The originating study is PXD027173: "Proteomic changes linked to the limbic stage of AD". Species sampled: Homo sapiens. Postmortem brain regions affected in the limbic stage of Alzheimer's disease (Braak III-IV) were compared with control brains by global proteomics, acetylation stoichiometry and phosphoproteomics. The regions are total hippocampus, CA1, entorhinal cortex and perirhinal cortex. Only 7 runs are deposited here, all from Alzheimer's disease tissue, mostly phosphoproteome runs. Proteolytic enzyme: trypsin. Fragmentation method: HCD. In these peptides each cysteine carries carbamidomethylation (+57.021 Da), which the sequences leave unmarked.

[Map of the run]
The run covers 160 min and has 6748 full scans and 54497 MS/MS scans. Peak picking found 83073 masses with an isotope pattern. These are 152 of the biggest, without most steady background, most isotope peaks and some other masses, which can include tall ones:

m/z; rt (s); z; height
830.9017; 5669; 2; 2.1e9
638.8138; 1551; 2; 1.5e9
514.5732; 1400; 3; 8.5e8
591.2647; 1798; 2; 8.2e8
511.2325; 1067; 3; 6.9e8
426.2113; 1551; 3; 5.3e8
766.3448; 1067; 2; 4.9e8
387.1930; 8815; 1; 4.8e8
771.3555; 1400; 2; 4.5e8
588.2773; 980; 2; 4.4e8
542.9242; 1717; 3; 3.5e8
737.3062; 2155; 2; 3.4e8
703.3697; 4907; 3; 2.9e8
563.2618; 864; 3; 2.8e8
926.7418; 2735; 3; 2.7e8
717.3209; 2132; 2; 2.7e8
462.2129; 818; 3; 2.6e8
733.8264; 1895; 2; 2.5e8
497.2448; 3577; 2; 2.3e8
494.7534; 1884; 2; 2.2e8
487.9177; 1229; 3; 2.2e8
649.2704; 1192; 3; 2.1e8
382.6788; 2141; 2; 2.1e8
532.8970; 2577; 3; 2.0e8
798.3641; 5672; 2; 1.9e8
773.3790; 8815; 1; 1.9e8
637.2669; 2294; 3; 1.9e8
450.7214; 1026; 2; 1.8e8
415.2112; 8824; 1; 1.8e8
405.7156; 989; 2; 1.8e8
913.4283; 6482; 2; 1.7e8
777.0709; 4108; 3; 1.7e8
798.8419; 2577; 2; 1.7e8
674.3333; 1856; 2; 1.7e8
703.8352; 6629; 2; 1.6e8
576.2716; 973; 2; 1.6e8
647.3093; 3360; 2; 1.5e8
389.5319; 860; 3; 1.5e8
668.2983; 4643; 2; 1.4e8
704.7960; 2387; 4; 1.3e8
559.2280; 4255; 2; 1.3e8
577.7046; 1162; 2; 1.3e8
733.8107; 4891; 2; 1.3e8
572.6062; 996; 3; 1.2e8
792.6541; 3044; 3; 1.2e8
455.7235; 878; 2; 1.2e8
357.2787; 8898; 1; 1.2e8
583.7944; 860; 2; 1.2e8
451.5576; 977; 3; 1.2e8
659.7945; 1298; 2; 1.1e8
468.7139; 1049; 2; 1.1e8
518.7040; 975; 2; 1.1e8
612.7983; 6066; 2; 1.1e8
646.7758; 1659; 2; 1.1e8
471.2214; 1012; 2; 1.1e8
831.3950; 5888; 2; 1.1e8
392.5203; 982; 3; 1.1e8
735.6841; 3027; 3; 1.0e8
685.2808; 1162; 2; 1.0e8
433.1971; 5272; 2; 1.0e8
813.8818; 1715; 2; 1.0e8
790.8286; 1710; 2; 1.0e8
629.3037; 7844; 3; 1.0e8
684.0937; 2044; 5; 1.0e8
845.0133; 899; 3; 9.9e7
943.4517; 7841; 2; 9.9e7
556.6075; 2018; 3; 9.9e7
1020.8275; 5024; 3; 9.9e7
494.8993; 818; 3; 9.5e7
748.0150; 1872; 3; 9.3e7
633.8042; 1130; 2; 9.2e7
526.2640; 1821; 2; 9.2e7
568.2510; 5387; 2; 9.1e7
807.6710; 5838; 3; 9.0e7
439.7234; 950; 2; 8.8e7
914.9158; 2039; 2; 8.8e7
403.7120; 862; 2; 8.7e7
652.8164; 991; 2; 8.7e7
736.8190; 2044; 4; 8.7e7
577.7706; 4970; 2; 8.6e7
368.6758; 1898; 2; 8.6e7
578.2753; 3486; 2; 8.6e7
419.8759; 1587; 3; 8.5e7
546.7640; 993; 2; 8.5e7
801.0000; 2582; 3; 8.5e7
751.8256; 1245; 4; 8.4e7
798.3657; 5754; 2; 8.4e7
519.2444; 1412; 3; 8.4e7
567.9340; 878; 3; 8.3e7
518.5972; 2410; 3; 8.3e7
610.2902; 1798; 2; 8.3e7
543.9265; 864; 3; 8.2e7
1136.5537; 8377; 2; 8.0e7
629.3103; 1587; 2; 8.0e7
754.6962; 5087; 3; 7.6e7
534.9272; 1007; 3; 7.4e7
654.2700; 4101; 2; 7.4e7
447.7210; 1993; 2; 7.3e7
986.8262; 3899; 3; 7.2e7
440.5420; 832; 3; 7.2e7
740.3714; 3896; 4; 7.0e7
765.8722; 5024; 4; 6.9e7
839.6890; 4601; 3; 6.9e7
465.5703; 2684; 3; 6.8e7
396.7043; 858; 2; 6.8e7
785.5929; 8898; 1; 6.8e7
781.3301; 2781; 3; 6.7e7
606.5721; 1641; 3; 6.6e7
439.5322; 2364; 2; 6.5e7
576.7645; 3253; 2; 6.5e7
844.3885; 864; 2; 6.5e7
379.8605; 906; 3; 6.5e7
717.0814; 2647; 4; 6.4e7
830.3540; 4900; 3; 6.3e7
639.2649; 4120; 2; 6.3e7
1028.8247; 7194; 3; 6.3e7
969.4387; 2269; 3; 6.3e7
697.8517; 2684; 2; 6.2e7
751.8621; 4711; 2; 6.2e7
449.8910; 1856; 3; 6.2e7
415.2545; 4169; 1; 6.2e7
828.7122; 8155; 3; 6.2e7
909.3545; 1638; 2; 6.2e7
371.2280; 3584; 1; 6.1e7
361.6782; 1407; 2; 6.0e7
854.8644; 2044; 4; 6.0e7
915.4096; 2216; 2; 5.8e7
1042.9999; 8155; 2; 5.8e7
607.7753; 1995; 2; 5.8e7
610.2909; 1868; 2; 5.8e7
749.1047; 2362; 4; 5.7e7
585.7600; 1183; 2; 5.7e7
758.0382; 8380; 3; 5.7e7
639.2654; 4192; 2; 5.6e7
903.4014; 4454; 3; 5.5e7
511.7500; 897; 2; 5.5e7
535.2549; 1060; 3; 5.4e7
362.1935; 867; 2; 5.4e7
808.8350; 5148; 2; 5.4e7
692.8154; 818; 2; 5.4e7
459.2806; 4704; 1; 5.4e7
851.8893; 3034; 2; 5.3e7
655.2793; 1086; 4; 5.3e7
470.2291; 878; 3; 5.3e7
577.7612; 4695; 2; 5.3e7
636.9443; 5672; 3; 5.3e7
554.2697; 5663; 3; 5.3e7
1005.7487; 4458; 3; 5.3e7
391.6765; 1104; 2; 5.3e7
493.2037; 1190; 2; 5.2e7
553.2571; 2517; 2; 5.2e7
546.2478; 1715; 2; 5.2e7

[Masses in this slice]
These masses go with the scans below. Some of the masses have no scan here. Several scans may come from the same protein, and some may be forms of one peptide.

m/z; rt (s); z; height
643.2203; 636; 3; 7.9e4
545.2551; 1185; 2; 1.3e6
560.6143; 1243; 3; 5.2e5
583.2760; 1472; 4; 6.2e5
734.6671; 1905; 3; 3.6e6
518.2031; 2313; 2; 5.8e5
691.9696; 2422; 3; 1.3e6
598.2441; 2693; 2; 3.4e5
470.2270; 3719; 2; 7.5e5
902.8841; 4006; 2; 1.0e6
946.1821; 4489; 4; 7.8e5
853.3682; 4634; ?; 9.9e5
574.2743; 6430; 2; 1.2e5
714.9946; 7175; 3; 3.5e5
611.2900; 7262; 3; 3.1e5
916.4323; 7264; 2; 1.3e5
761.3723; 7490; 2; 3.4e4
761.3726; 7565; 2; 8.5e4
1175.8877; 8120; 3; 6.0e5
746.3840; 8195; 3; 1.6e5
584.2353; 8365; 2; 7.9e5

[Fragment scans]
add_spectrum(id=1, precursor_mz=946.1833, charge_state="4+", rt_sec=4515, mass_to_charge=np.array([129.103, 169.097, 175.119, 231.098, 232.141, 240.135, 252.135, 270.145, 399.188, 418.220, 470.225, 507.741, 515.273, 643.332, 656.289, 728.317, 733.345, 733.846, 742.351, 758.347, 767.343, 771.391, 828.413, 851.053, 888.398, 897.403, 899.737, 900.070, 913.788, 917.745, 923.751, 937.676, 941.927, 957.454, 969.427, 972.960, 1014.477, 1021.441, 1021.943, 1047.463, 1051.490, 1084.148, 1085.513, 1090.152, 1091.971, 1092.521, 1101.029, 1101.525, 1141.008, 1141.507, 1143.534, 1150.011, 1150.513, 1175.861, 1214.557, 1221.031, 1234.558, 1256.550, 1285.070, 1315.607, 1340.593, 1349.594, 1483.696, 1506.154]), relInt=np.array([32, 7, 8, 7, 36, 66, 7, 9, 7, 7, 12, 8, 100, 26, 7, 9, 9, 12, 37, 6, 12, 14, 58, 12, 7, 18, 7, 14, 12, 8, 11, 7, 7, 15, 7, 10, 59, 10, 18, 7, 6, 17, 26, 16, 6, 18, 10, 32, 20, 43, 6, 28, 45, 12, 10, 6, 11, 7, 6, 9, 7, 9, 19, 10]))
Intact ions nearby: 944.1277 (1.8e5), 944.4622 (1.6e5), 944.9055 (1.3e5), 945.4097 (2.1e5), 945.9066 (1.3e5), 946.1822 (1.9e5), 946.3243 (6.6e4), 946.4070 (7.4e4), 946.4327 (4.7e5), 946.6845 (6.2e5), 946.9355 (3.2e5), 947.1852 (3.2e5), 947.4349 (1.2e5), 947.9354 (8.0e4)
Proposed sequence: EKPTDTEGLEGS[+79.9663]PEKHEPSAVPATEAGEGQQPWGR (55%); else EKPTDT[+79.9663]EGLEGSPEKHEPSAVPATEAGEGQQPWGR (20%); else EKPT[+79.9663]DTEGLEGSPEKHEPSAVPATEAGEGQQPWGR (15%); else other (10%)
Source protein: Protein phosphatase 1 regulatory subunit 12B (PPP1R12B, O60237)
Fragment assignments for the leading candidate: 175.119 -> y1 | 232.141 -> y2 | 418.220 -> y3 | 515.273 -> y4 | 643.332 -> y5 | 771.391 -> y6 | 828.413 -> y7 | 957.454 -> y8 | 1014.477 -> y9 | 507.741 -> y9++ | 1085.513 -> y10 | 1214.557 -> y11 | 1315.607 -> y12 | 1483.696 -> y14 | 742.351 -> y14++ | 1021.441 -> b18++ | 1150.011 -> b21++ | 899.737 -> b25+++ | 1506.154 -> b29++ | 470.225 -> y8-H2O++ | 733.345 -> y14-H2O++ | 240.135 -> b2-H2O | 169.097 -> b3-H2O++ | 1051.490 -> b20-H3PO4++ | 1091.971 -> b20-NH3++ | 1101.029 -> b21-H3PO4++ | 1141.008 -> b21-H2O++ | 1141.507 -> b21-NH3++ | 1340.593 -> b25-NH3++ | 941.927 -> precursor-NH3++++ | 231.098 -> internal TE | 252.135 -> internal PAT-H2O | 270.145 -> internal PAT | 399.188 -> internal PATE | 733.846 -> y14-H2O++ iso1 | 900.070 -> b25+++ iso1 | 1021.943 -> b18++ iso1 | 1150.513 -> b21++ iso1

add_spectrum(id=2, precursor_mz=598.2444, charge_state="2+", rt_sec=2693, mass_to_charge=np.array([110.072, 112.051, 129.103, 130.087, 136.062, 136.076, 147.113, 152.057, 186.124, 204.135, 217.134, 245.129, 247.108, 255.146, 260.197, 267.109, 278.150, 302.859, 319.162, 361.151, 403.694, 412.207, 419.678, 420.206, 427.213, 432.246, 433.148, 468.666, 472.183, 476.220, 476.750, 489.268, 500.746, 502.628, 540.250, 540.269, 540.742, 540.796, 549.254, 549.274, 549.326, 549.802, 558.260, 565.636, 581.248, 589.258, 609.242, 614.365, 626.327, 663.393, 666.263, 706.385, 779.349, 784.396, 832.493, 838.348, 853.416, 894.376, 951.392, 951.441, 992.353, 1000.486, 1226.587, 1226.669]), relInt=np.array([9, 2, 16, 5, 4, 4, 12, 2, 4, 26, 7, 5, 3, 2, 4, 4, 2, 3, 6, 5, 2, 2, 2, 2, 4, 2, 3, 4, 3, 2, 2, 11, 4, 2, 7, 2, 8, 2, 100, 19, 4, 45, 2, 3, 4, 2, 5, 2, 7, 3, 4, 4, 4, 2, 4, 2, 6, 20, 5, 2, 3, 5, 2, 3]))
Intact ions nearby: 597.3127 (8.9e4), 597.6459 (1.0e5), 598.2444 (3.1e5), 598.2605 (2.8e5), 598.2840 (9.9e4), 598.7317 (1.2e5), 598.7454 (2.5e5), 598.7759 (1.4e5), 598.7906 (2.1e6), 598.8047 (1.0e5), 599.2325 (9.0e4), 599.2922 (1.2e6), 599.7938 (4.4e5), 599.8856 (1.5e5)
Proposed sequence: [-17.0265]-QYS[+79.9663]QHGLDGK (99%)
Source protein: Exocyst complex component 7 (EXOC7, Q9UPT5)
Fragment assignments: 147.113 -> y1 | 204.135 -> y2 | 319.162 -> y3 | 432.246 -> y4 | 489.268 -> y5 | 626.327 -> y6 | 992.353 -> b8 | 129.103 -> y1-H2O | 130.087 -> y1-NH3 | 186.124 -> y2-H2O | 412.207 -> y8-H3PO4++ | 472.183 -> b4-H3PO4 | 609.242 -> b5-H3PO4 | 666.263 -> b6-H3PO4 | 779.349 -> b7-H3PO4 | 894.376 -> b8-H3PO4 | 951.392 -> b9-H3PO4 | 247.108 -> a2 | 549.254 -> precursor-H3PO4++ | 110.072 -> imm H | 136.076 -> imm Y

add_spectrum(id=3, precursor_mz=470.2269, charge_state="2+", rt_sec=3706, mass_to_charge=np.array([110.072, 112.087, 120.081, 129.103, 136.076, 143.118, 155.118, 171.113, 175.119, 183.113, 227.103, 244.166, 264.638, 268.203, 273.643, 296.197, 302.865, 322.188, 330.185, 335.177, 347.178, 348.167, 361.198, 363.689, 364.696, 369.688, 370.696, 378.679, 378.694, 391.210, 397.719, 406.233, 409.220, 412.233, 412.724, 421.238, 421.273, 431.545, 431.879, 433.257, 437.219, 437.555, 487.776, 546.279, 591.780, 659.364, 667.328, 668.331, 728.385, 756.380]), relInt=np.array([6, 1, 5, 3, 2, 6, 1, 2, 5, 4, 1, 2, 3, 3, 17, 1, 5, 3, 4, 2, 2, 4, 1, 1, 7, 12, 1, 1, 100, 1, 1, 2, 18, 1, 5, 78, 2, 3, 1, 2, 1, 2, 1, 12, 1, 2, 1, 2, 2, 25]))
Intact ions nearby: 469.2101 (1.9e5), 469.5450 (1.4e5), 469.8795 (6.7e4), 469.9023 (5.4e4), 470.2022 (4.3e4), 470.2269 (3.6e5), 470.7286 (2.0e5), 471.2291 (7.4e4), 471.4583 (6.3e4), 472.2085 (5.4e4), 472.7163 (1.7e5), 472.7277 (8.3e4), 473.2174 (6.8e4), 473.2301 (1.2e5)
Proposed sequence: LS[+79.9663]LHSFR (99%)
Source protein: Uncharacterized protein C10orf105 (C10orf105, Q8TEF2)
Fragment assignments: 175.119 -> y1 | 322.188 -> y2 | 409.220 -> y3 | 546.279 -> y4 | 273.643 -> y4++ | 659.364 -> y5 | 330.185 -> y5++ | 391.210 -> y3-H2O | 264.638 -> y4-H2O++ | 728.385 -> y6-H3PO4 | 364.696 -> y6-H3PO4++ | 183.113 -> b2-H3PO4 | 296.197 -> b3-H3PO4 | 433.257 -> b4-H3PO4 | 421.238 -> precursor-H3PO4++ | 110.072 -> imm H | 112.087 -> imm R-NH3 | 120.081 -> imm F

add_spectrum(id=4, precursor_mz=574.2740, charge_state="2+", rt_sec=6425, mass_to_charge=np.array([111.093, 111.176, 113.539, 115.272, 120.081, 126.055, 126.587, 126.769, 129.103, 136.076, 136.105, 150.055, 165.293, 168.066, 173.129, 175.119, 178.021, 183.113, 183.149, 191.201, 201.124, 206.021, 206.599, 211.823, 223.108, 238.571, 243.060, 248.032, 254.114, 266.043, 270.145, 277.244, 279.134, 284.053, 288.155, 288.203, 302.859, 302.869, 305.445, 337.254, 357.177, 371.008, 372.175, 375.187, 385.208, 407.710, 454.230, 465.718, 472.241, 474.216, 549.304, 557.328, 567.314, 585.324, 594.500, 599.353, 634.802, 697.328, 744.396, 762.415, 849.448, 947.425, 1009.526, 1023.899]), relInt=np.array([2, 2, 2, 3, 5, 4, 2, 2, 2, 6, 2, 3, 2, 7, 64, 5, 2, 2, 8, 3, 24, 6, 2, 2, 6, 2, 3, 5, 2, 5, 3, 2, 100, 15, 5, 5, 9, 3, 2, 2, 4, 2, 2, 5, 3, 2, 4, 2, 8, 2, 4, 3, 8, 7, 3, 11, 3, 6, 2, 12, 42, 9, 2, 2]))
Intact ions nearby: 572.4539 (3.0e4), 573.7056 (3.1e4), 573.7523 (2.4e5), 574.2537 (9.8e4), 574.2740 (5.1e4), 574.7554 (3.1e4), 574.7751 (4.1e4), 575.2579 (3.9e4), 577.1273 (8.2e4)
Proposed sequence: SLSYS[+79.9663]EILR (99%)
Source protein: Engulfment and cell motility protein 2 (ELMO2, Q96JJ3)
Fragment assignments: 175.119 -> y1 | 288.203 -> y2 | 697.328 -> y5 | 947.425 -> y7 | 474.216 -> y7++ | 201.124 -> b2 | 288.155 -> b3 | 599.353 -> y5-H3PO4 | 762.415 -> y6-H3PO4 | 849.448 -> y7-H3PO4 | 183.113 -> b2-H2O | 270.145 -> b3-H2O | 173.129 -> a2 | 136.076 -> imm Y

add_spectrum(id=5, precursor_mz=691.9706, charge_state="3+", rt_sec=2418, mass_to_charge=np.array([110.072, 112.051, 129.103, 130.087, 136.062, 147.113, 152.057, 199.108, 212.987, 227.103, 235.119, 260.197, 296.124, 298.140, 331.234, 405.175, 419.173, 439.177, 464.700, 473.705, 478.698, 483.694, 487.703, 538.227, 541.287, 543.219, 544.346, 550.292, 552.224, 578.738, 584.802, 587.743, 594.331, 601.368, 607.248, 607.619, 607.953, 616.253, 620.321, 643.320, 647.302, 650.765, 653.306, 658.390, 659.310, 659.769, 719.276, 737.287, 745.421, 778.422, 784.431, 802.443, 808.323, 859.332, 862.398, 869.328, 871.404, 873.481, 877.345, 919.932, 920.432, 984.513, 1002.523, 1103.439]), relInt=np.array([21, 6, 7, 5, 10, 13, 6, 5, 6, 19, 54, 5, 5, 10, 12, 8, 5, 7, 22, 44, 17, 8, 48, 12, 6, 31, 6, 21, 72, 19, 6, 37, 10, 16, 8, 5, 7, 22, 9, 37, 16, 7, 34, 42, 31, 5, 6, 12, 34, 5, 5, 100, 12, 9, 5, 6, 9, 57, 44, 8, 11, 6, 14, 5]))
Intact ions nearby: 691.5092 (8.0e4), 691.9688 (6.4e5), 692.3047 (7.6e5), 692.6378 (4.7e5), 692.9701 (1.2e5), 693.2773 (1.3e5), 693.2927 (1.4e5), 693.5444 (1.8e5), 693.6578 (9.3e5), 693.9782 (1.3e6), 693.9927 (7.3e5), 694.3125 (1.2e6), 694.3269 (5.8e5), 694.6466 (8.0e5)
Proposed sequence: HPGGGESDAS[+79.9663]PEAGSGGGGVALK (99%)
Source protein: Large neutral amino acids transporter small subunit 2 (SLC7A8, Q9UHI5)
Fragment assignments: 147.113 -> y1 | 260.197 -> y2 | 331.234 -> y3 | 544.346 -> y6 | 601.368 -> y7 | 658.390 -> y8 | 745.421 -> y9 | 802.443 -> y10 | 873.481 -> y11 | 1002.523 -> y12 | 550.292 -> y13++ | 235.119 -> b2 | 737.287 -> b8 | 808.323 -> b9 | 129.103 -> y1-H2O | 130.087 -> y1-NH3 | 784.431 -> y10-H2O | 984.513 -> y12-H2O | 541.287 -> y13-H2O++ | 584.802 -> y14-H3PO4++ | 620.321 -> y15-H3PO4++ | 871.404 -> y21-H3PO4++ | 919.932 -> y22-H3PO4++ | 719.276 -> b8-H2O | 877.345 -> b10-H3PO4 | 439.177 -> b10-H3PO4++ | 487.703 -> b11-H3PO4++ | 1103.439 -> b12-H3PO4 | 552.224 -> b12-H3PO4++ | 587.743 -> b13-H3PO4++ | 616.253 -> b14-H3PO4++ | 659.769 -> b15-H3PO4++ | 659.310 -> precursor-H3PO4+++ | 199.108 -> internal PE-CO | 227.103 -> internal PE | 298.140 -> internal PEA | 110.072 -> imm H | 920.432 -> y22-H3PO4++ iso1

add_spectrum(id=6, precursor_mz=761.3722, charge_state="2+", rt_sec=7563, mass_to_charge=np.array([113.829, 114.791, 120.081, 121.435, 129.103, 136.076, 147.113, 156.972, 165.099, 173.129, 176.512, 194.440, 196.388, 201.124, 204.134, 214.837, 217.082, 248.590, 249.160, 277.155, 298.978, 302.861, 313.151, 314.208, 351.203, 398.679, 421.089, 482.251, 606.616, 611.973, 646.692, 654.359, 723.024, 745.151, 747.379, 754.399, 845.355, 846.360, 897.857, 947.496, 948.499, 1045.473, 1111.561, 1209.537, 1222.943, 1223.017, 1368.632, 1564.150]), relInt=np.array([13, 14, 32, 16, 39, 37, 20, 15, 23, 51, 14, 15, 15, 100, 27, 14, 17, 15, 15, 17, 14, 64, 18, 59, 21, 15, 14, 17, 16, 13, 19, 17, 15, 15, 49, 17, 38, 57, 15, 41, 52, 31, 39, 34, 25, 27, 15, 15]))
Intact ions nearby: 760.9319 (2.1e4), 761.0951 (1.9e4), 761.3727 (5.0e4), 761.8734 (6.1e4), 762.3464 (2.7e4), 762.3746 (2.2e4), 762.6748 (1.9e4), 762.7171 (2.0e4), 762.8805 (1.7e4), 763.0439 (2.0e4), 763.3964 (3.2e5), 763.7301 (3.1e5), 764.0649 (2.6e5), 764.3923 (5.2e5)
Proposed sequence: SLLYSIGNGS[+79.9663]VFGK (99%)
Source protein: Malate dehydrogenase, cytoplasmic (MDH1, P40925)
Fragment assignments: 147.113 -> y1 | 204.134 -> y2 | 351.203 -> y3 | 845.355 -> y8 | 1045.473 -> y10 | 201.124 -> b2 | 314.208 -> b3 | 129.103 -> y1-H2O | 747.379 -> y8-H3PO4 | 947.496 -> y10-H3PO4 | 173.129 -> a2 | 120.081 -> imm F | 136.076 -> imm Y

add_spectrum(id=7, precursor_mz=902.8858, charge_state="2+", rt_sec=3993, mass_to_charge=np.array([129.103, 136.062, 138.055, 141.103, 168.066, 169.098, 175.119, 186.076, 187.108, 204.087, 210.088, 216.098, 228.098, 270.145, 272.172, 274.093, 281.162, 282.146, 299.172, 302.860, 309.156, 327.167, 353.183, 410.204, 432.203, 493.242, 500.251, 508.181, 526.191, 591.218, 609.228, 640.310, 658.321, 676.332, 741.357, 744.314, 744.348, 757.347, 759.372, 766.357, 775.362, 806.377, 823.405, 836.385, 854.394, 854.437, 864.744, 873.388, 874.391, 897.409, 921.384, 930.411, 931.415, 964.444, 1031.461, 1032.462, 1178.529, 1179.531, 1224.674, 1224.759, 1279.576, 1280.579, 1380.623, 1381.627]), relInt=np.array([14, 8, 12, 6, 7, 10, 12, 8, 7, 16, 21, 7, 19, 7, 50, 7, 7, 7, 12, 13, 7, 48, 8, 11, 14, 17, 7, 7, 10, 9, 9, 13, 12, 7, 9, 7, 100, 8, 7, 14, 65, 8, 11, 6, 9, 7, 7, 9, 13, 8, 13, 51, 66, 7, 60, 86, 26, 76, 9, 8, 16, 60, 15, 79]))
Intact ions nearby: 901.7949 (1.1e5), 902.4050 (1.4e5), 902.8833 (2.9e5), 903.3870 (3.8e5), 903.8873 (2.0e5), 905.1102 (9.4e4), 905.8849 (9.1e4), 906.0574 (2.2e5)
Proposed sequence: ASS[+79.9663]VTTFTGEPNTCPR (70%); else AS[+79.9663]SVTTFTGEPNTCPR (30%)
Source protein: Cysteine-rich protein 2 (CRIP2, P52943)
Fragment assignments for the leading candidate: 175.119 -> y1 | 272.172 -> y2 | 432.203 -> y3 | 744.348 -> y6 | 873.388 -> y7 | 930.411 -> y8 | 1031.461 -> y9 | 1178.529 -> y10 | 1279.576 -> y11 | 1380.623 -> y12 | 526.191 -> b5 | 228.098 -> b3-H3PO4 | 327.167 -> b4-H3PO4 | 508.181 -> b5-H2O | 609.228 -> b6-H2O | 676.332 -> b7-H3PO4

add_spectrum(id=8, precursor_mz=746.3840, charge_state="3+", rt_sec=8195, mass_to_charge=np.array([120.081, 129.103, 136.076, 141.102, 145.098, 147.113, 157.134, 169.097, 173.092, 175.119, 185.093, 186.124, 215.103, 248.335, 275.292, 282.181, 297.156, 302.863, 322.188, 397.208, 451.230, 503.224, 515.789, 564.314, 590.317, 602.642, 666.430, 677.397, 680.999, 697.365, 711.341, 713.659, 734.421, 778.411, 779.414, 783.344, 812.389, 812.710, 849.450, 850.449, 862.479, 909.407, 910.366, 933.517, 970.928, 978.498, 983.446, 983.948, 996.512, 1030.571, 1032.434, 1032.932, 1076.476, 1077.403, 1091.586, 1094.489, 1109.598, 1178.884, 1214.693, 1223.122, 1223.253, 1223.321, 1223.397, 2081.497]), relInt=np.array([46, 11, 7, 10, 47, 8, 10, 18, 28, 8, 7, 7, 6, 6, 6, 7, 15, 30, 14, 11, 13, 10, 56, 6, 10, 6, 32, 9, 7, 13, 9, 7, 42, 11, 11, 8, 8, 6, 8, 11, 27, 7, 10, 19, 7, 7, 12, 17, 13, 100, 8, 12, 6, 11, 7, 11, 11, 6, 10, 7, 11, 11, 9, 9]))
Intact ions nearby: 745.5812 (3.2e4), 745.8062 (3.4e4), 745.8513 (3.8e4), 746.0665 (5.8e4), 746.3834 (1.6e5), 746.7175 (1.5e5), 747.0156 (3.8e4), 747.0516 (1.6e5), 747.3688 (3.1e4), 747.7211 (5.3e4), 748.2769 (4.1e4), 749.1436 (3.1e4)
Proposed sequence: GLGS[+79.9663]TQGQTIALPAQGLIEFR (75%); else GLGST[+79.9663]QGQTIALPAQGLIEFR (15%)
Source protein: Transcriptional activator protein Pur-alpha (PURA, Q00577)
Fragment assignments for the leading candidate: 175.119 -> y1 | 322.188 -> y2 | 451.230 -> y3 | 564.314 -> y4 | 677.397 -> y5 | 734.421 -> y6 | 862.479 -> y7 | 933.517 -> y8 | 1030.571 -> y9 | 515.789 -> y9++ | 1214.693 -> y11 | 910.366 -> b9 | 1094.489 -> b11 | 297.156 -> b4-H3PO4 | 711.341 -> b8-H3PO4 | 812.389 -> b9-H3PO4 | 996.512 -> b11-H3PO4 | 1076.476 -> b11-H2O | 1109.598 -> b12-H3PO4 | 141.102 -> internal PA-CO | 169.097 -> internal PA | 282.181 -> internal ALP | 120.081 -> imm F

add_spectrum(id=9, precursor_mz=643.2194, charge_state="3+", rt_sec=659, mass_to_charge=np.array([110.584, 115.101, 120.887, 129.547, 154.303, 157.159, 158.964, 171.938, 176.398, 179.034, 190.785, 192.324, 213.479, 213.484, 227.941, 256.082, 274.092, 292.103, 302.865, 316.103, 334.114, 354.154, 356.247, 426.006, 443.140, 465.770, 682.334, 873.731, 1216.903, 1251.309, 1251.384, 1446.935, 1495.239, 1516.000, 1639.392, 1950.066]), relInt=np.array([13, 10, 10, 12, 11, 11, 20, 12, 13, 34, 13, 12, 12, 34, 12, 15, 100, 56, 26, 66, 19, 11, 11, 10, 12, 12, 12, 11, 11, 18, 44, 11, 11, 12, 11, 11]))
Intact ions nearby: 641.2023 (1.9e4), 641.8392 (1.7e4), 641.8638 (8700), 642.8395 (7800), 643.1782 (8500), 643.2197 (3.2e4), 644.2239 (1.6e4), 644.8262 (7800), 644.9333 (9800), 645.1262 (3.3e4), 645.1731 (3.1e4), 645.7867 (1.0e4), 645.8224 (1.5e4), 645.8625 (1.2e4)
Proposed sequence: none found

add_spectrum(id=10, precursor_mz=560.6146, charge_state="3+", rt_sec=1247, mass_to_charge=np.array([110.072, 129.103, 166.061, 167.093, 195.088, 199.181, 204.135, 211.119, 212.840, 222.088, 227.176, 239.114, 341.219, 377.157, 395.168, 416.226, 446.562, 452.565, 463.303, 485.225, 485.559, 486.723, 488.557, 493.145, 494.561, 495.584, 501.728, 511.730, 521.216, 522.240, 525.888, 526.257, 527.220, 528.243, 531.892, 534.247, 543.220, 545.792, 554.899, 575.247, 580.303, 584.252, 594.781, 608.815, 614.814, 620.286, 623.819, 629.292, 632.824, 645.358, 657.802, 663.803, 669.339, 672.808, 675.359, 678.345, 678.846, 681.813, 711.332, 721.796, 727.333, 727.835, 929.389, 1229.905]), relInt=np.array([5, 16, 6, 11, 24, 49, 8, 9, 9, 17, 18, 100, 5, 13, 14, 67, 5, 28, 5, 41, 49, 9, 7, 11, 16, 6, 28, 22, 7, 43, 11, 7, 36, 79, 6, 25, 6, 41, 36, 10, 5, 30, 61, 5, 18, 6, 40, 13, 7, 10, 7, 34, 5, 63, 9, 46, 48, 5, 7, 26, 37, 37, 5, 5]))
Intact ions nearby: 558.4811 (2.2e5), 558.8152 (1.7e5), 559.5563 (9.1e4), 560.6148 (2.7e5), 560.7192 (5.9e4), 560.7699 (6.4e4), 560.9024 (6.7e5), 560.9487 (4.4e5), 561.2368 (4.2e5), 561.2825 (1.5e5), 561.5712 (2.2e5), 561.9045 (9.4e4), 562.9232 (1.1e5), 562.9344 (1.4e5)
Proposed sequence: IIPGSKEET[+79.9663]PSKEGK (50%); else IIPGS[+79.9663]KEETPSKEGK (10%); else other (40%)
Source protein: MAGUK p55 subfamily member 7 (MPP7, Q5T2T1), if the peptide is right
Fragment assignments for the leading candidate: 204.135 -> y2 | 167.093 -> y3++ | 645.358 -> y6 | 727.333 -> y13++ | 485.225 -> y13+++ | 227.176 -> b2 | 129.103 -> y1-H2O | 678.345 -> y13-H3PO4++ | 199.181 -> a2 | 485.559 -> y13+++ iso1 | 678.846 -> y13-H3PO4++ iso1 | 727.835 -> y13++ iso1

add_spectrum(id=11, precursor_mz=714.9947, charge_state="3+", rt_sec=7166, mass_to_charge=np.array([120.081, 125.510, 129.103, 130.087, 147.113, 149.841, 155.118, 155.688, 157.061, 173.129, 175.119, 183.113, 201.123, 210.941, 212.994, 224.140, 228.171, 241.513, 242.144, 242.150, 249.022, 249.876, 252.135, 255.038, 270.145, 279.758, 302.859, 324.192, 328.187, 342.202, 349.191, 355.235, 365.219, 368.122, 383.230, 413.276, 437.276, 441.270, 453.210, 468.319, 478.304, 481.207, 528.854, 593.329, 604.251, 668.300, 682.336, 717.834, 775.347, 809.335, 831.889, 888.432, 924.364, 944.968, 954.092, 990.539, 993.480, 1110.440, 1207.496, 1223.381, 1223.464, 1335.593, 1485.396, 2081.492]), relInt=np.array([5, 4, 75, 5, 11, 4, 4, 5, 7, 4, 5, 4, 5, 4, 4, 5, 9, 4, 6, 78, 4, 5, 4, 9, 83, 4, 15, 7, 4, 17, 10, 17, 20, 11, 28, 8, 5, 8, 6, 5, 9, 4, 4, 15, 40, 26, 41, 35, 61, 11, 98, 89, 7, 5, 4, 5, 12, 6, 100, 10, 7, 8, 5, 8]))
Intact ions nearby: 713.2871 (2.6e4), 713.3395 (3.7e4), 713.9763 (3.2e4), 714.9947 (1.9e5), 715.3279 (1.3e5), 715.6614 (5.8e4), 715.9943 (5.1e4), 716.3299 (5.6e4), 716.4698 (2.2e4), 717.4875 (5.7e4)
Proposed sequence: SS[+79.9663]ILLDVKPWDDETDMAK (50%); else S[+79.9663]SILLDVKPWDDETDMAK (45%)
Source protein: Elongation factor 1-beta (EEF1B2, P24534)
Fragment assignments for the leading candidate: 147.113 -> y1 | 349.191 -> y3 | 809.335 -> y7 | 924.364 -> y8 | 1110.440 -> y9 | 1207.496 -> y10 | 604.251 -> y10++ | 1335.593 -> y11 | 668.300 -> y11++ | 717.834 -> y12++ | 775.347 -> y13++ | 831.889 -> y14++ | 888.432 -> y15++ | 944.968 -> y16++ | 255.038 -> b2 | 368.122 -> b3 | 481.207 -> b4 | 129.103 -> y1-H2O | 130.087 -> y1-NH3 | 201.123 -> y2-NH3 | 157.061 -> b2-H3PO4 | 270.145 -> b3-H3PO4 | 383.230 -> b4-H3PO4 | 453.210 -> a4 | 682.336 -> precursor-H3PO4+++ | 228.171 -> internal VK | 328.187 -> internal LDV | 342.202 -> internal LLD | 441.270 -> internal LLDV

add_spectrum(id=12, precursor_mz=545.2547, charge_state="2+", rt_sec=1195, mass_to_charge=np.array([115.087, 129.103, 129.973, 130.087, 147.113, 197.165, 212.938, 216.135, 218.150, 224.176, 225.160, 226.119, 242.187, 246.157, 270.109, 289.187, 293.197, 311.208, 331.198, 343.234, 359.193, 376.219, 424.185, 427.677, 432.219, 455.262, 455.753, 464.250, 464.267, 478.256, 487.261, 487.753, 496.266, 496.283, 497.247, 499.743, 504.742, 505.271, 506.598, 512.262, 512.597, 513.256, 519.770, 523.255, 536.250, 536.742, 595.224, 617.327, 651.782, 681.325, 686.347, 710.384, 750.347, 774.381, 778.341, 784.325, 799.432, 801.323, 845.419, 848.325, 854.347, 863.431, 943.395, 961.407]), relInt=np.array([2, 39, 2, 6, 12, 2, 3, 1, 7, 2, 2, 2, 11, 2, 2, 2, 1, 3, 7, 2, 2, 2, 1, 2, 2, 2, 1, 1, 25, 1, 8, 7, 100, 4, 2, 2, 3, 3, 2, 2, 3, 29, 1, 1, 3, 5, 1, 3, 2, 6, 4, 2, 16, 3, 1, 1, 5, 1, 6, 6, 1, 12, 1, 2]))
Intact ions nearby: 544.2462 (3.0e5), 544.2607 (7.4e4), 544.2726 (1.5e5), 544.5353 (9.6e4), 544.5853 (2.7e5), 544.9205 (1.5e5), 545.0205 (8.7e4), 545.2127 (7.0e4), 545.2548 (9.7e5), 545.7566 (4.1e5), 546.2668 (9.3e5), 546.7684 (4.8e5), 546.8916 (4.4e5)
Proposed sequence: KLS[+79.9663]SAM[+15.9949]SAAK (98%)
Source protein: Malate dehydrogenase, cytoplasmic (MDH1, P40925)
Fragment assignments: 147.113 -> y1 | 218.150 -> y2 | 289.187 -> y3 | 376.219 -> y4 | 523.255 -> y5 | 681.325 -> y7 | 848.325 -> y8 | 961.407 -> y9 | 242.187 -> b2 | 801.323 -> b7 | 943.395 -> b9 | 129.103 -> y1-H2O | 130.087 -> y1-NH3 | 359.193 -> y4-NH3 | 617.327 -> y7-CH4SO | 750.347 -> y8-H3PO4 | 784.325 -> y8-CH4SO | 863.431 -> y9-H3PO4 | 432.219 -> y9-H3PO4++ | 224.176 -> b2-H2O | 225.160 -> b2-NH3 | 311.208 -> b3-H3PO4 | 774.381 -> b8-H3PO4 | 854.347 -> b8-H2O | 427.677 -> b8-H2O++ | 845.419 -> b9-H3PO4 | 496.266 -> precursor-H3PO4++ | 513.256 -> precursor-CH4SO++ | 536.250 -> precursor-H2O++ | 536.742 -> precursor-NH3++

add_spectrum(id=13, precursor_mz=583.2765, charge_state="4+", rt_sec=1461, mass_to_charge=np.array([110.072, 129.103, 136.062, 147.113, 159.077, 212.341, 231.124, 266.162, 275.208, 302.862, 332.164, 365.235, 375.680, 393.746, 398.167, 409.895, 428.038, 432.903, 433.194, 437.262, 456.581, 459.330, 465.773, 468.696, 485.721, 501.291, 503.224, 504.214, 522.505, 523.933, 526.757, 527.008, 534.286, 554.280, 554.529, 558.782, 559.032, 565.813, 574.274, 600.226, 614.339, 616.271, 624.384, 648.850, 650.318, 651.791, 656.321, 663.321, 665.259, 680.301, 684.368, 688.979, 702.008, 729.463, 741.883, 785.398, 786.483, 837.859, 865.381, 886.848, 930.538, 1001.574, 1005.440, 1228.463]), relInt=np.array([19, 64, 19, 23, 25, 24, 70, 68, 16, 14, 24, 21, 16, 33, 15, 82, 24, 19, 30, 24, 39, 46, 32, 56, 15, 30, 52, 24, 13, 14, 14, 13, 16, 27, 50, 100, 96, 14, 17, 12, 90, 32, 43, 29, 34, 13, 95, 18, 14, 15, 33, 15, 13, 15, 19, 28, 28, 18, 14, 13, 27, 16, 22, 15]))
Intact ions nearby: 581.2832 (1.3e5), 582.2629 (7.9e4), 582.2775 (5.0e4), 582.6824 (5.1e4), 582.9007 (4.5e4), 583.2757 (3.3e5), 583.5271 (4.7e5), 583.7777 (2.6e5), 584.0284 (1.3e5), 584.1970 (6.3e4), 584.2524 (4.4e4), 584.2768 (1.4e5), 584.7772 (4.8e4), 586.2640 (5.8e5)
Proposed sequence: KHPGGGESDAS[+79.9663]PEAGSGGGGVALKK (99%)
Source protein: Large neutral amino acids transporter small subunit 2 (SLC7A8, Q9UHI5)
Fragment assignments: 147.113 -> y1 | 275.208 -> y2 | 459.330 -> y4 | 729.463 -> y8 | 365.235 -> y8++ | 786.483 -> y9 | 393.746 -> y9++ | 437.262 -> y10++ | 930.538 -> y11 | 465.773 -> y11++ | 1001.574 -> y12 | 501.291 -> y12++ | 565.813 -> y13++ | 614.339 -> y14++ | 409.895 -> y14+++ | 688.979 -> y23+++ | 266.162 -> b2 | 663.321 -> b7 | 332.164 -> b7++ | 375.680 -> b8++ | 865.381 -> b9 | 433.194 -> b9++ | 665.259 -> b13++ | 886.848 -> b20++ | 129.103 -> y1-H2O | 648.850 -> y15-H3PO4++ | 684.368 -> y16-H3PO4++ | 741.883 -> y17-H3PO4++ | 785.398 -> y18-H3PO4++ | 1005.440 -> b11-H3PO4 | 503.224 -> b11-H3PO4++ | 616.271 -> b13-H3PO4++ | 651.791 -> b14-H3PO4++ | 680.301 -> b15-H3PO4++ | 837.859 -> b20-H3PO4++ | 558.782 -> precursor-H3PO4++++ | 398.167 -> internal PGGGE | 110.072 -> imm H | 559.032 -> precursor-H3PO4++++ iso1

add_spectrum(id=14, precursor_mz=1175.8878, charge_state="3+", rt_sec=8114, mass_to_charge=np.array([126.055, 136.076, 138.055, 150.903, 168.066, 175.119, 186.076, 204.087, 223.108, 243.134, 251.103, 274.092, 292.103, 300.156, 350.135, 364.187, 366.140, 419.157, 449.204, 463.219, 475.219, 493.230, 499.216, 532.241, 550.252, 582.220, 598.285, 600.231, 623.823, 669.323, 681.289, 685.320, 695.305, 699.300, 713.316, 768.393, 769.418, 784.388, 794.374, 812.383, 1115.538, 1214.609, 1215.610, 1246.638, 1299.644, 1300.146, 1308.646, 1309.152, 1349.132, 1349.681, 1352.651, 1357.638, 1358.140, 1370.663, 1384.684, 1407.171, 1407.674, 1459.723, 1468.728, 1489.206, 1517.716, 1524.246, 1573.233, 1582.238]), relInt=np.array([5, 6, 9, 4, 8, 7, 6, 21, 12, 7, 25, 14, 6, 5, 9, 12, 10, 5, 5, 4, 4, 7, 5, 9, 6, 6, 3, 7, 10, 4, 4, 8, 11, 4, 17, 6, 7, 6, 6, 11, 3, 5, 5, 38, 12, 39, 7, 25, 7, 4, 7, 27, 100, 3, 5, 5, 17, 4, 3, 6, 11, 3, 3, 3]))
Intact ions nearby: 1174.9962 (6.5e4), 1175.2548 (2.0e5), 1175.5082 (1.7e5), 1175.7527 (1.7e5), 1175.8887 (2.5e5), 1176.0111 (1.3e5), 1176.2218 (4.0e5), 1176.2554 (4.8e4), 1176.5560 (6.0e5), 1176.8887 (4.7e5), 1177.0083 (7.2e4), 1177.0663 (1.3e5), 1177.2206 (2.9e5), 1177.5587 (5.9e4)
Proposed sequence: SYIEGYVPSQADVAVFEAVSS[+79.9663]PPPADLCHALR (75%); else SYIEGYVPSQADVAVFEAVS[+79.9663]SPPPADLCHALR (15%)
Source protein: Elongation factor 1-beta (EEF1B2, P24534)
Fragment assignments for the leading candidate: 175.119 -> y1 | 769.418 -> y6 | 1246.638 -> y11 | 623.823 -> y11++ | 1357.638 -> y25++ | 1407.171 -> y26++ | 251.103 -> b2 | 364.187 -> b3 | 493.230 -> b4 | 550.252 -> b5 | 713.316 -> b6 | 812.383 -> b7 | 1308.646 -> y25-H3PO4++ | 1349.132 -> y25-NH3++ | 1573.233 -> y29-NH3++ | 475.219 -> b4-H2O | 532.241 -> b5-H2O | 695.305 -> b6-H2O | 794.374 -> b7-H2O | 223.108 -> a2 | 685.320 -> a6 | 784.388 -> a7 | 300.156 -> internal IEG | 350.135 -> internal EGY | 449.204 -> internal EGYV | 463.219 -> internal YIEG | 499.216 -> internal PSQAD | 598.285 -> internal PSQADV | 136.076 -> imm Y

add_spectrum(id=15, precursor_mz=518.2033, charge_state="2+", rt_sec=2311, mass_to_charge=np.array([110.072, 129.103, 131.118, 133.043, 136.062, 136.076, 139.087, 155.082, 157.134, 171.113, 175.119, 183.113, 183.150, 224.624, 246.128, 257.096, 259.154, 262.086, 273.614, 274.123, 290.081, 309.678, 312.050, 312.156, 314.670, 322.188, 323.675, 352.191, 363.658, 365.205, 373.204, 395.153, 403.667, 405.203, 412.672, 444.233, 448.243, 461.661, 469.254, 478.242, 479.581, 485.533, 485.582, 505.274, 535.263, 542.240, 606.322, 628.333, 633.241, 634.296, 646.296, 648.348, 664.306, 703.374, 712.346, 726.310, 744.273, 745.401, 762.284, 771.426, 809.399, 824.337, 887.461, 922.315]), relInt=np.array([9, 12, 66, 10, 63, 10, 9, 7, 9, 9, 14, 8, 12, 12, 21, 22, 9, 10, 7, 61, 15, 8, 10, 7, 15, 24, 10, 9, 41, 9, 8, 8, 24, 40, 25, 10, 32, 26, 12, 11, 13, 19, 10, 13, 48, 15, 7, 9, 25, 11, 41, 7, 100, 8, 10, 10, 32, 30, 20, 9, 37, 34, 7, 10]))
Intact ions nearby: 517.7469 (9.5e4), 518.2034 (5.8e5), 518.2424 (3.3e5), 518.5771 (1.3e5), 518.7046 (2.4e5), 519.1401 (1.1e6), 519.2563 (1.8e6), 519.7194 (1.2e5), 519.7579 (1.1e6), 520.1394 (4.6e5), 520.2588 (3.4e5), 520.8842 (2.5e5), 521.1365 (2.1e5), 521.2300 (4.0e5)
Proposed sequence: LCEGSS[+79.9663]FR (50%); else LCEGS[+79.9663]SFR (45%)
Source protein: Engulfment and cell motility protein 2 (ELMO2, Q96JJ3)
Fragment assignments for the leading candidate: 175.119 -> y1 | 322.188 -> y2 | 633.241 -> y5 | 762.284 -> y6 | 922.315 -> y7 | 461.661 -> y7++ | 274.123 -> b2 | 478.242 -> y4-H3PO4 | 535.263 -> y5-H3PO4 | 664.306 -> y6-H3PO4 | 744.273 -> y6-H2O | 824.337 -> y7-H3PO4 | 412.672 -> y7-H3PO4++ | 246.128 -> a2 | 133.043 -> imm C(cam)

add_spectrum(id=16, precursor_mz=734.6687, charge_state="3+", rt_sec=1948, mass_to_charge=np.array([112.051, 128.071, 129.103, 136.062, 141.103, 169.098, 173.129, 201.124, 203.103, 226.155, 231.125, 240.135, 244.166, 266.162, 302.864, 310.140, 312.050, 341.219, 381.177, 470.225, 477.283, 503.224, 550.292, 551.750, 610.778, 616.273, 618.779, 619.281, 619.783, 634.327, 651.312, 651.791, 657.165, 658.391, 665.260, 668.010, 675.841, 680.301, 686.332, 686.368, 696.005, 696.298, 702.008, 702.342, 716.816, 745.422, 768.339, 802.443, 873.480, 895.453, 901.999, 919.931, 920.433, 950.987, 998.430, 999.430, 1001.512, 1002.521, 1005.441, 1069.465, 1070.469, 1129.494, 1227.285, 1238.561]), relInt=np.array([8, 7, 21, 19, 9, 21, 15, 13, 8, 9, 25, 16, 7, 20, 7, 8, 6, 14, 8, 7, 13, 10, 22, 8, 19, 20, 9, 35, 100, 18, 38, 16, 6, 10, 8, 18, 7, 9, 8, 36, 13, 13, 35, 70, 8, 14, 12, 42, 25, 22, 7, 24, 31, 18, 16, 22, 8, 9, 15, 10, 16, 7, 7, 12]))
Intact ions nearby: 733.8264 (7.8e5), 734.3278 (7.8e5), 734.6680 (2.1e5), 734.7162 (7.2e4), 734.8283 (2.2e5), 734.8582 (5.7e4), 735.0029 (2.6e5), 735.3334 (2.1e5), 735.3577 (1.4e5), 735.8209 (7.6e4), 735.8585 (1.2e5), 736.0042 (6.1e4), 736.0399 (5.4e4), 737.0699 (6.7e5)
Against scan 13, the neutral mass is about 128.09 Da lighter. Shared peaks include that scan's b2 and b13++. Moved by the same mass, divided by the ion's charge: scan 13's y9 to 658.391 (y8 here), y11 to 802.443 (y10 here), y12 to 873.480 (y11 here), y14++ to 550.292 (y13++ here).
Proposed sequence: KHPGGGESDAS[+79.9663]PEAGSGGGGVALK (70%); else KHPGGGES[+79.9663]DASPEAGSGGGGVALK (20%)
Source protein: Large neutral amino acids transporter small subunit 2 (SLC7A8, Q9UHI5)
Fragment assignments for the leading candidate: 244.166 -> y5++ | 658.391 -> y8 | 745.422 -> y9 | 802.443 -> y10 | 873.480 -> y11 | 1002.521 -> y12 | 550.292 -> y13++ | 266.162 -> b2 | 665.260 -> b13++ | 129.103 -> y1-H2O | 919.931 -> y22-H3PO4++ | 1005.441 -> b11-H3PO4 | 503.224 -> b11-H3PO4++ | 551.750 -> b12-H3PO4++ | 616.273 -> b13-H3PO4++ | 651.791 -> b14-H3PO4++ | 680.301 -> b15-H3PO4++ | 702.008 -> precursor-H3PO4+++ | 341.219 -> internal GVAL | 702.342 -> precursor-H3PO4+++ iso1 | 920.433 -> y22-H3PO4++ iso1

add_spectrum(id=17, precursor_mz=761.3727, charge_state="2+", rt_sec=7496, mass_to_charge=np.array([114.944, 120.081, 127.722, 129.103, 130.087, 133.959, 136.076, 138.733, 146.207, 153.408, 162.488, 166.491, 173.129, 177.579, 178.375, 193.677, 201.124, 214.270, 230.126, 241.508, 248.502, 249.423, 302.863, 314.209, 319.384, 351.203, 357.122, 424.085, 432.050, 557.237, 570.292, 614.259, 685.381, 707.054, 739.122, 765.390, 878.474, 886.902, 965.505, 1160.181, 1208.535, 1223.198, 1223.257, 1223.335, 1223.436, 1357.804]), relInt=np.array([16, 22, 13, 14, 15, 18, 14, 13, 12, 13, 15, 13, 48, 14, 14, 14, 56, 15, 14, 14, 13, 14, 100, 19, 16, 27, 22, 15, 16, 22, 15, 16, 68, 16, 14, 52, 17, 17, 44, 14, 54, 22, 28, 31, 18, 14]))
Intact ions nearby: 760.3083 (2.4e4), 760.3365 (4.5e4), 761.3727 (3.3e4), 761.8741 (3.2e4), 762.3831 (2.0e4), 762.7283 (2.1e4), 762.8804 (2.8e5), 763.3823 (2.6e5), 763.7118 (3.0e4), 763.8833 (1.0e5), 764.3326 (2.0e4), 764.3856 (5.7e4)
The same precursor as scan 6. A modification may sit on another residue here, which would move the fragments between the two sites. The peaks in common include that scan's b2, b3 and y3.
Proposed sequence: SLLY[+79.9663]SIGNGSVFGK (90%)
Source protein: Malate dehydrogenase, cytoplasmic (MDH1, P40925)
Fragment assignments: 351.203 -> y3 | 765.390 -> y8 | 878.474 -> y9 | 965.505 -> y10 | 1208.535 -> y11 | 201.124 -> b2 | 314.209 -> b3 | 557.237 -> b4 | 129.103 -> y1-H2O | 130.087 -> y1-NH3 | 173.129 -> a2 | 120.081 -> imm F | 136.076 -> imm Y

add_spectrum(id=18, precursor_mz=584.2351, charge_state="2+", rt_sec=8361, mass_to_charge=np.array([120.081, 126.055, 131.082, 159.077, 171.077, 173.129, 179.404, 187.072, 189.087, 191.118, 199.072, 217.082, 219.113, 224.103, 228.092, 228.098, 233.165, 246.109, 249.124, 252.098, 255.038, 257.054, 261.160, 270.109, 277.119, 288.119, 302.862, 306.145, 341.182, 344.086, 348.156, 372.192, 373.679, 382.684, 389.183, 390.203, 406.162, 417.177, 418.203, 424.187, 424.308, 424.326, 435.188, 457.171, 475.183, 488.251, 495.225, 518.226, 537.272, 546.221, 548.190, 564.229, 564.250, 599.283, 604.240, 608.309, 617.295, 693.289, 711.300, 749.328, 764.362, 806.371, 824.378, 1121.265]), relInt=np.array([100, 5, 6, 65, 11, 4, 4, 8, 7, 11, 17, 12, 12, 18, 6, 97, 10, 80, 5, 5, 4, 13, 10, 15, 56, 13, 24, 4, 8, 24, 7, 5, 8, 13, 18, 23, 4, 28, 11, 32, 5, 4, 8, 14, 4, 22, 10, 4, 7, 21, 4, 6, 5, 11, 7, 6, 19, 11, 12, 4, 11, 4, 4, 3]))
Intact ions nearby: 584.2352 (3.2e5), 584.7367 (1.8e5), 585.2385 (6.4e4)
Proposed sequence: ESAFEFLSS[+79.9663]A (98%)
Source protein: Malate dehydrogenase, cytoplasmic (MDH1, P40925)
Fragment assignments: 257.054 -> y2 | 344.086 -> y3 | 457.171 -> y4 | 604.240 -> y5 | 217.082 -> b2 | 288.119 -> b3 | 435.188 -> b4 | 564.229 -> b5 | 711.300 -> b6 | 824.378 -> b7 | 159.077 -> y2-H3PO4 | 246.109 -> y3-H3PO4 | 199.072 -> b2-H2O | 270.109 -> b3-H2O | 417.177 -> b4-H2O | 546.221 -> b5-H2O | 693.289 -> b6-H2O | 806.371 -> b7-H2O | 189.087 -> a2 | 191.118 -> internal AF-CO | 219.113 -> internal AF | 233.165 -> internal FL-CO | 249.124 -> internal FE-CO | 255.038 -> internal SS[+79.9663] | 261.160 -> internal FL | 277.119 -> internal FE | 306.145 -> internal SAF | 348.156 -> internal AFE | 372.192 -> internal EFL-H2O | 390.203 -> internal EFL | 424.187 -> internal FEF | 495.225 -> internal AFEF | 537.272 -> internal FEFL | 120.081 -> imm F

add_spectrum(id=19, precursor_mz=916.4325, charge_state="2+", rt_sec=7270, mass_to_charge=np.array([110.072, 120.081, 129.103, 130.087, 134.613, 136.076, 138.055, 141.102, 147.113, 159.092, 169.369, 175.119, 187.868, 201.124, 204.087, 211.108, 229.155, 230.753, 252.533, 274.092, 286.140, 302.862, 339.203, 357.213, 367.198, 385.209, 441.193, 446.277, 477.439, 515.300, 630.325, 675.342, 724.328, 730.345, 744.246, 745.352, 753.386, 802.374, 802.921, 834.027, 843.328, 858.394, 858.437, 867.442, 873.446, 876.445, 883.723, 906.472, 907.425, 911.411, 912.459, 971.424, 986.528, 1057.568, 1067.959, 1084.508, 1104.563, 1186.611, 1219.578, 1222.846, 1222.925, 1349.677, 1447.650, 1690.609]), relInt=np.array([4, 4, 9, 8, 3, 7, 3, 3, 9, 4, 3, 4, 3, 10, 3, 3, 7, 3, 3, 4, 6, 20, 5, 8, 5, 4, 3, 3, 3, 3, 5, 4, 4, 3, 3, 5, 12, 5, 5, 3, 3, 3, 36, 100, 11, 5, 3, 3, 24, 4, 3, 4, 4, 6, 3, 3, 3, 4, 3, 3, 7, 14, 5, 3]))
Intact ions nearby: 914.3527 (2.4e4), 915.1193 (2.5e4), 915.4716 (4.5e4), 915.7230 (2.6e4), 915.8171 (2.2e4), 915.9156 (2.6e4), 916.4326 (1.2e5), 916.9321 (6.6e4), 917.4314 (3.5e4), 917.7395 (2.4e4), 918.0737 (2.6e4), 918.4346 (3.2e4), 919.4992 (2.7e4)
Proposed sequence: EVGVYEALKDDS[+79.9663]WLK (99%)
Source protein: Malate dehydrogenase, cytoplasmic (MDH1, P40925)
Fragment assignments: 147.113 -> y1 | 446.277 -> y3 | 843.328 -> y6 | 971.424 -> y7 | 1084.508 -> y8 | 1447.650 -> y11 | 724.328 -> y11++ | 802.374 -> y13++ | 286.140 -> b3 | 385.209 -> b4 | 1104.563 -> b10 | 1219.578 -> b11 | 129.103 -> y1-H2O | 130.087 -> y1-NH3 | 515.300 -> y4-H3PO4 | 630.325 -> y5-H3PO4 | 745.352 -> y6-H3PO4 | 873.446 -> y7-H3PO4 | 986.528 -> y8-H3PO4 | 1057.568 -> y9-H3PO4 | 1186.611 -> y10-H3PO4 | 1349.677 -> y11-H3PO4 | 675.342 -> y11-H3PO4++ | 753.386 -> y13-H3PO4++ | 802.921 -> y14-H3PO4++ | 211.108 -> b2-H2O | 367.198 -> b4-H2O | 730.345 -> b7-H2O | 201.124 -> a2 | 357.213 -> a4 | 867.442 -> precursor-H3PO4++ | 907.425 -> precursor-H2O++ | 136.076 -> imm Y | 159.092 -> imm W

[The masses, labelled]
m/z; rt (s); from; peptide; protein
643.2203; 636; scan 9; unknown; -
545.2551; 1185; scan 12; KLS[+79.9663]SAM[+15.9949]SAAK; MDH1
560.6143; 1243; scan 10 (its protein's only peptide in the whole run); IIPGSKEET[+79.9663]PSKEGK (uncertain); MPP7, if the peptide is right (rests on one peptide)
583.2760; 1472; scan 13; KHPGGGESDAS[+79.9663]PEAGSGGGGVALKK; SLC7A8
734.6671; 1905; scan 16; KHPGGGESDAS[+79.9663]PEAGSGGGGVALK (site uncertain); SLC7A8
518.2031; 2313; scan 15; LCEGSS[+79.9663]FR (site uncertain); ELMO2
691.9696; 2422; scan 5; HPGGGESDAS[+79.9663]PEAGSGGGGVALK; SLC7A8
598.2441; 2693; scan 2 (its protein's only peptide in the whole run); [-17.0265]-QYS[+79.9663]QHGLDGK; EXOC7 (rests on one peptide)
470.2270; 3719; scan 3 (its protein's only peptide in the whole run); LS[+79.9663]LHSFR; C10orf105 (rests on one peptide)
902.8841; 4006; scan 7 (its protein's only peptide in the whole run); ASS[+79.9663]VTTFTGEPNTCPR (site uncertain); CRIP2 (rests on one peptide)
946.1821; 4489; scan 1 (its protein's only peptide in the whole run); EKPTDTEGLEGS[+79.9663]PEKHEPSAVPATEAGEGQQPWGR (site uncertain); PPP1R12B (rests on one peptide)
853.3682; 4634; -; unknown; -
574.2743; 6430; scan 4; SLSYS[+79.9663]EILR; ELMO2
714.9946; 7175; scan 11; SS[+79.9663]ILLDVKPWDDETDMAK (site uncertain); EEF1B2
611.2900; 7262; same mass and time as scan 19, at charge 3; EVGVYEALKDDS[+79.9663]WLK; MDH1
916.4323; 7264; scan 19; EVGVYEALKDDS[+79.9663]WLK; MDH1
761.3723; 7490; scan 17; SLLY[+79.9663]SIGNGSVFGK; MDH1
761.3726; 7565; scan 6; SLLYSIGNGS[+79.9663]VFGK; MDH1
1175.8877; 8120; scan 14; SYIEGYVPSQADVAVFEAVSS[+79.9663]PPPADLCHALR (site uncertain); EEF1B2
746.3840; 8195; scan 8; GLGS[+79.9663]TQGQTIALPAQGLIEFR (site uncertain); PURA
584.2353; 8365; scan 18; ESAFEFLSS[+79.9663]A; MDH1

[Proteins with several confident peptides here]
- Scans 4 and 15: 2 peptides of Engulfment and cell motility protein 2 (ELMO2, Q96JJ3). These scans cover residues 501-509 and 549-556 of its 720 residues.
- Scans 5, 13 and 16: 3 peptides of Large neutral amino acids transporter small subunit 2 (SLC7A8, Q9UHI5). These scans cover residues 14-38 of its 535 residues.
- Scans 6, 12, 17, 18 and 19: 4 peptides of Malate dehydrogenase, cytoplasmic (MDH1, P40925). These scans cover residues 19-32, 206-220, 239-248 and 325-334 of its 334 residues.
- Scans 11 and 14: 2 peptides of Elongation factor 1-beta (EEF1B2, P24534). These scans cover residues 23-54 and 140-157 of its 225 residues.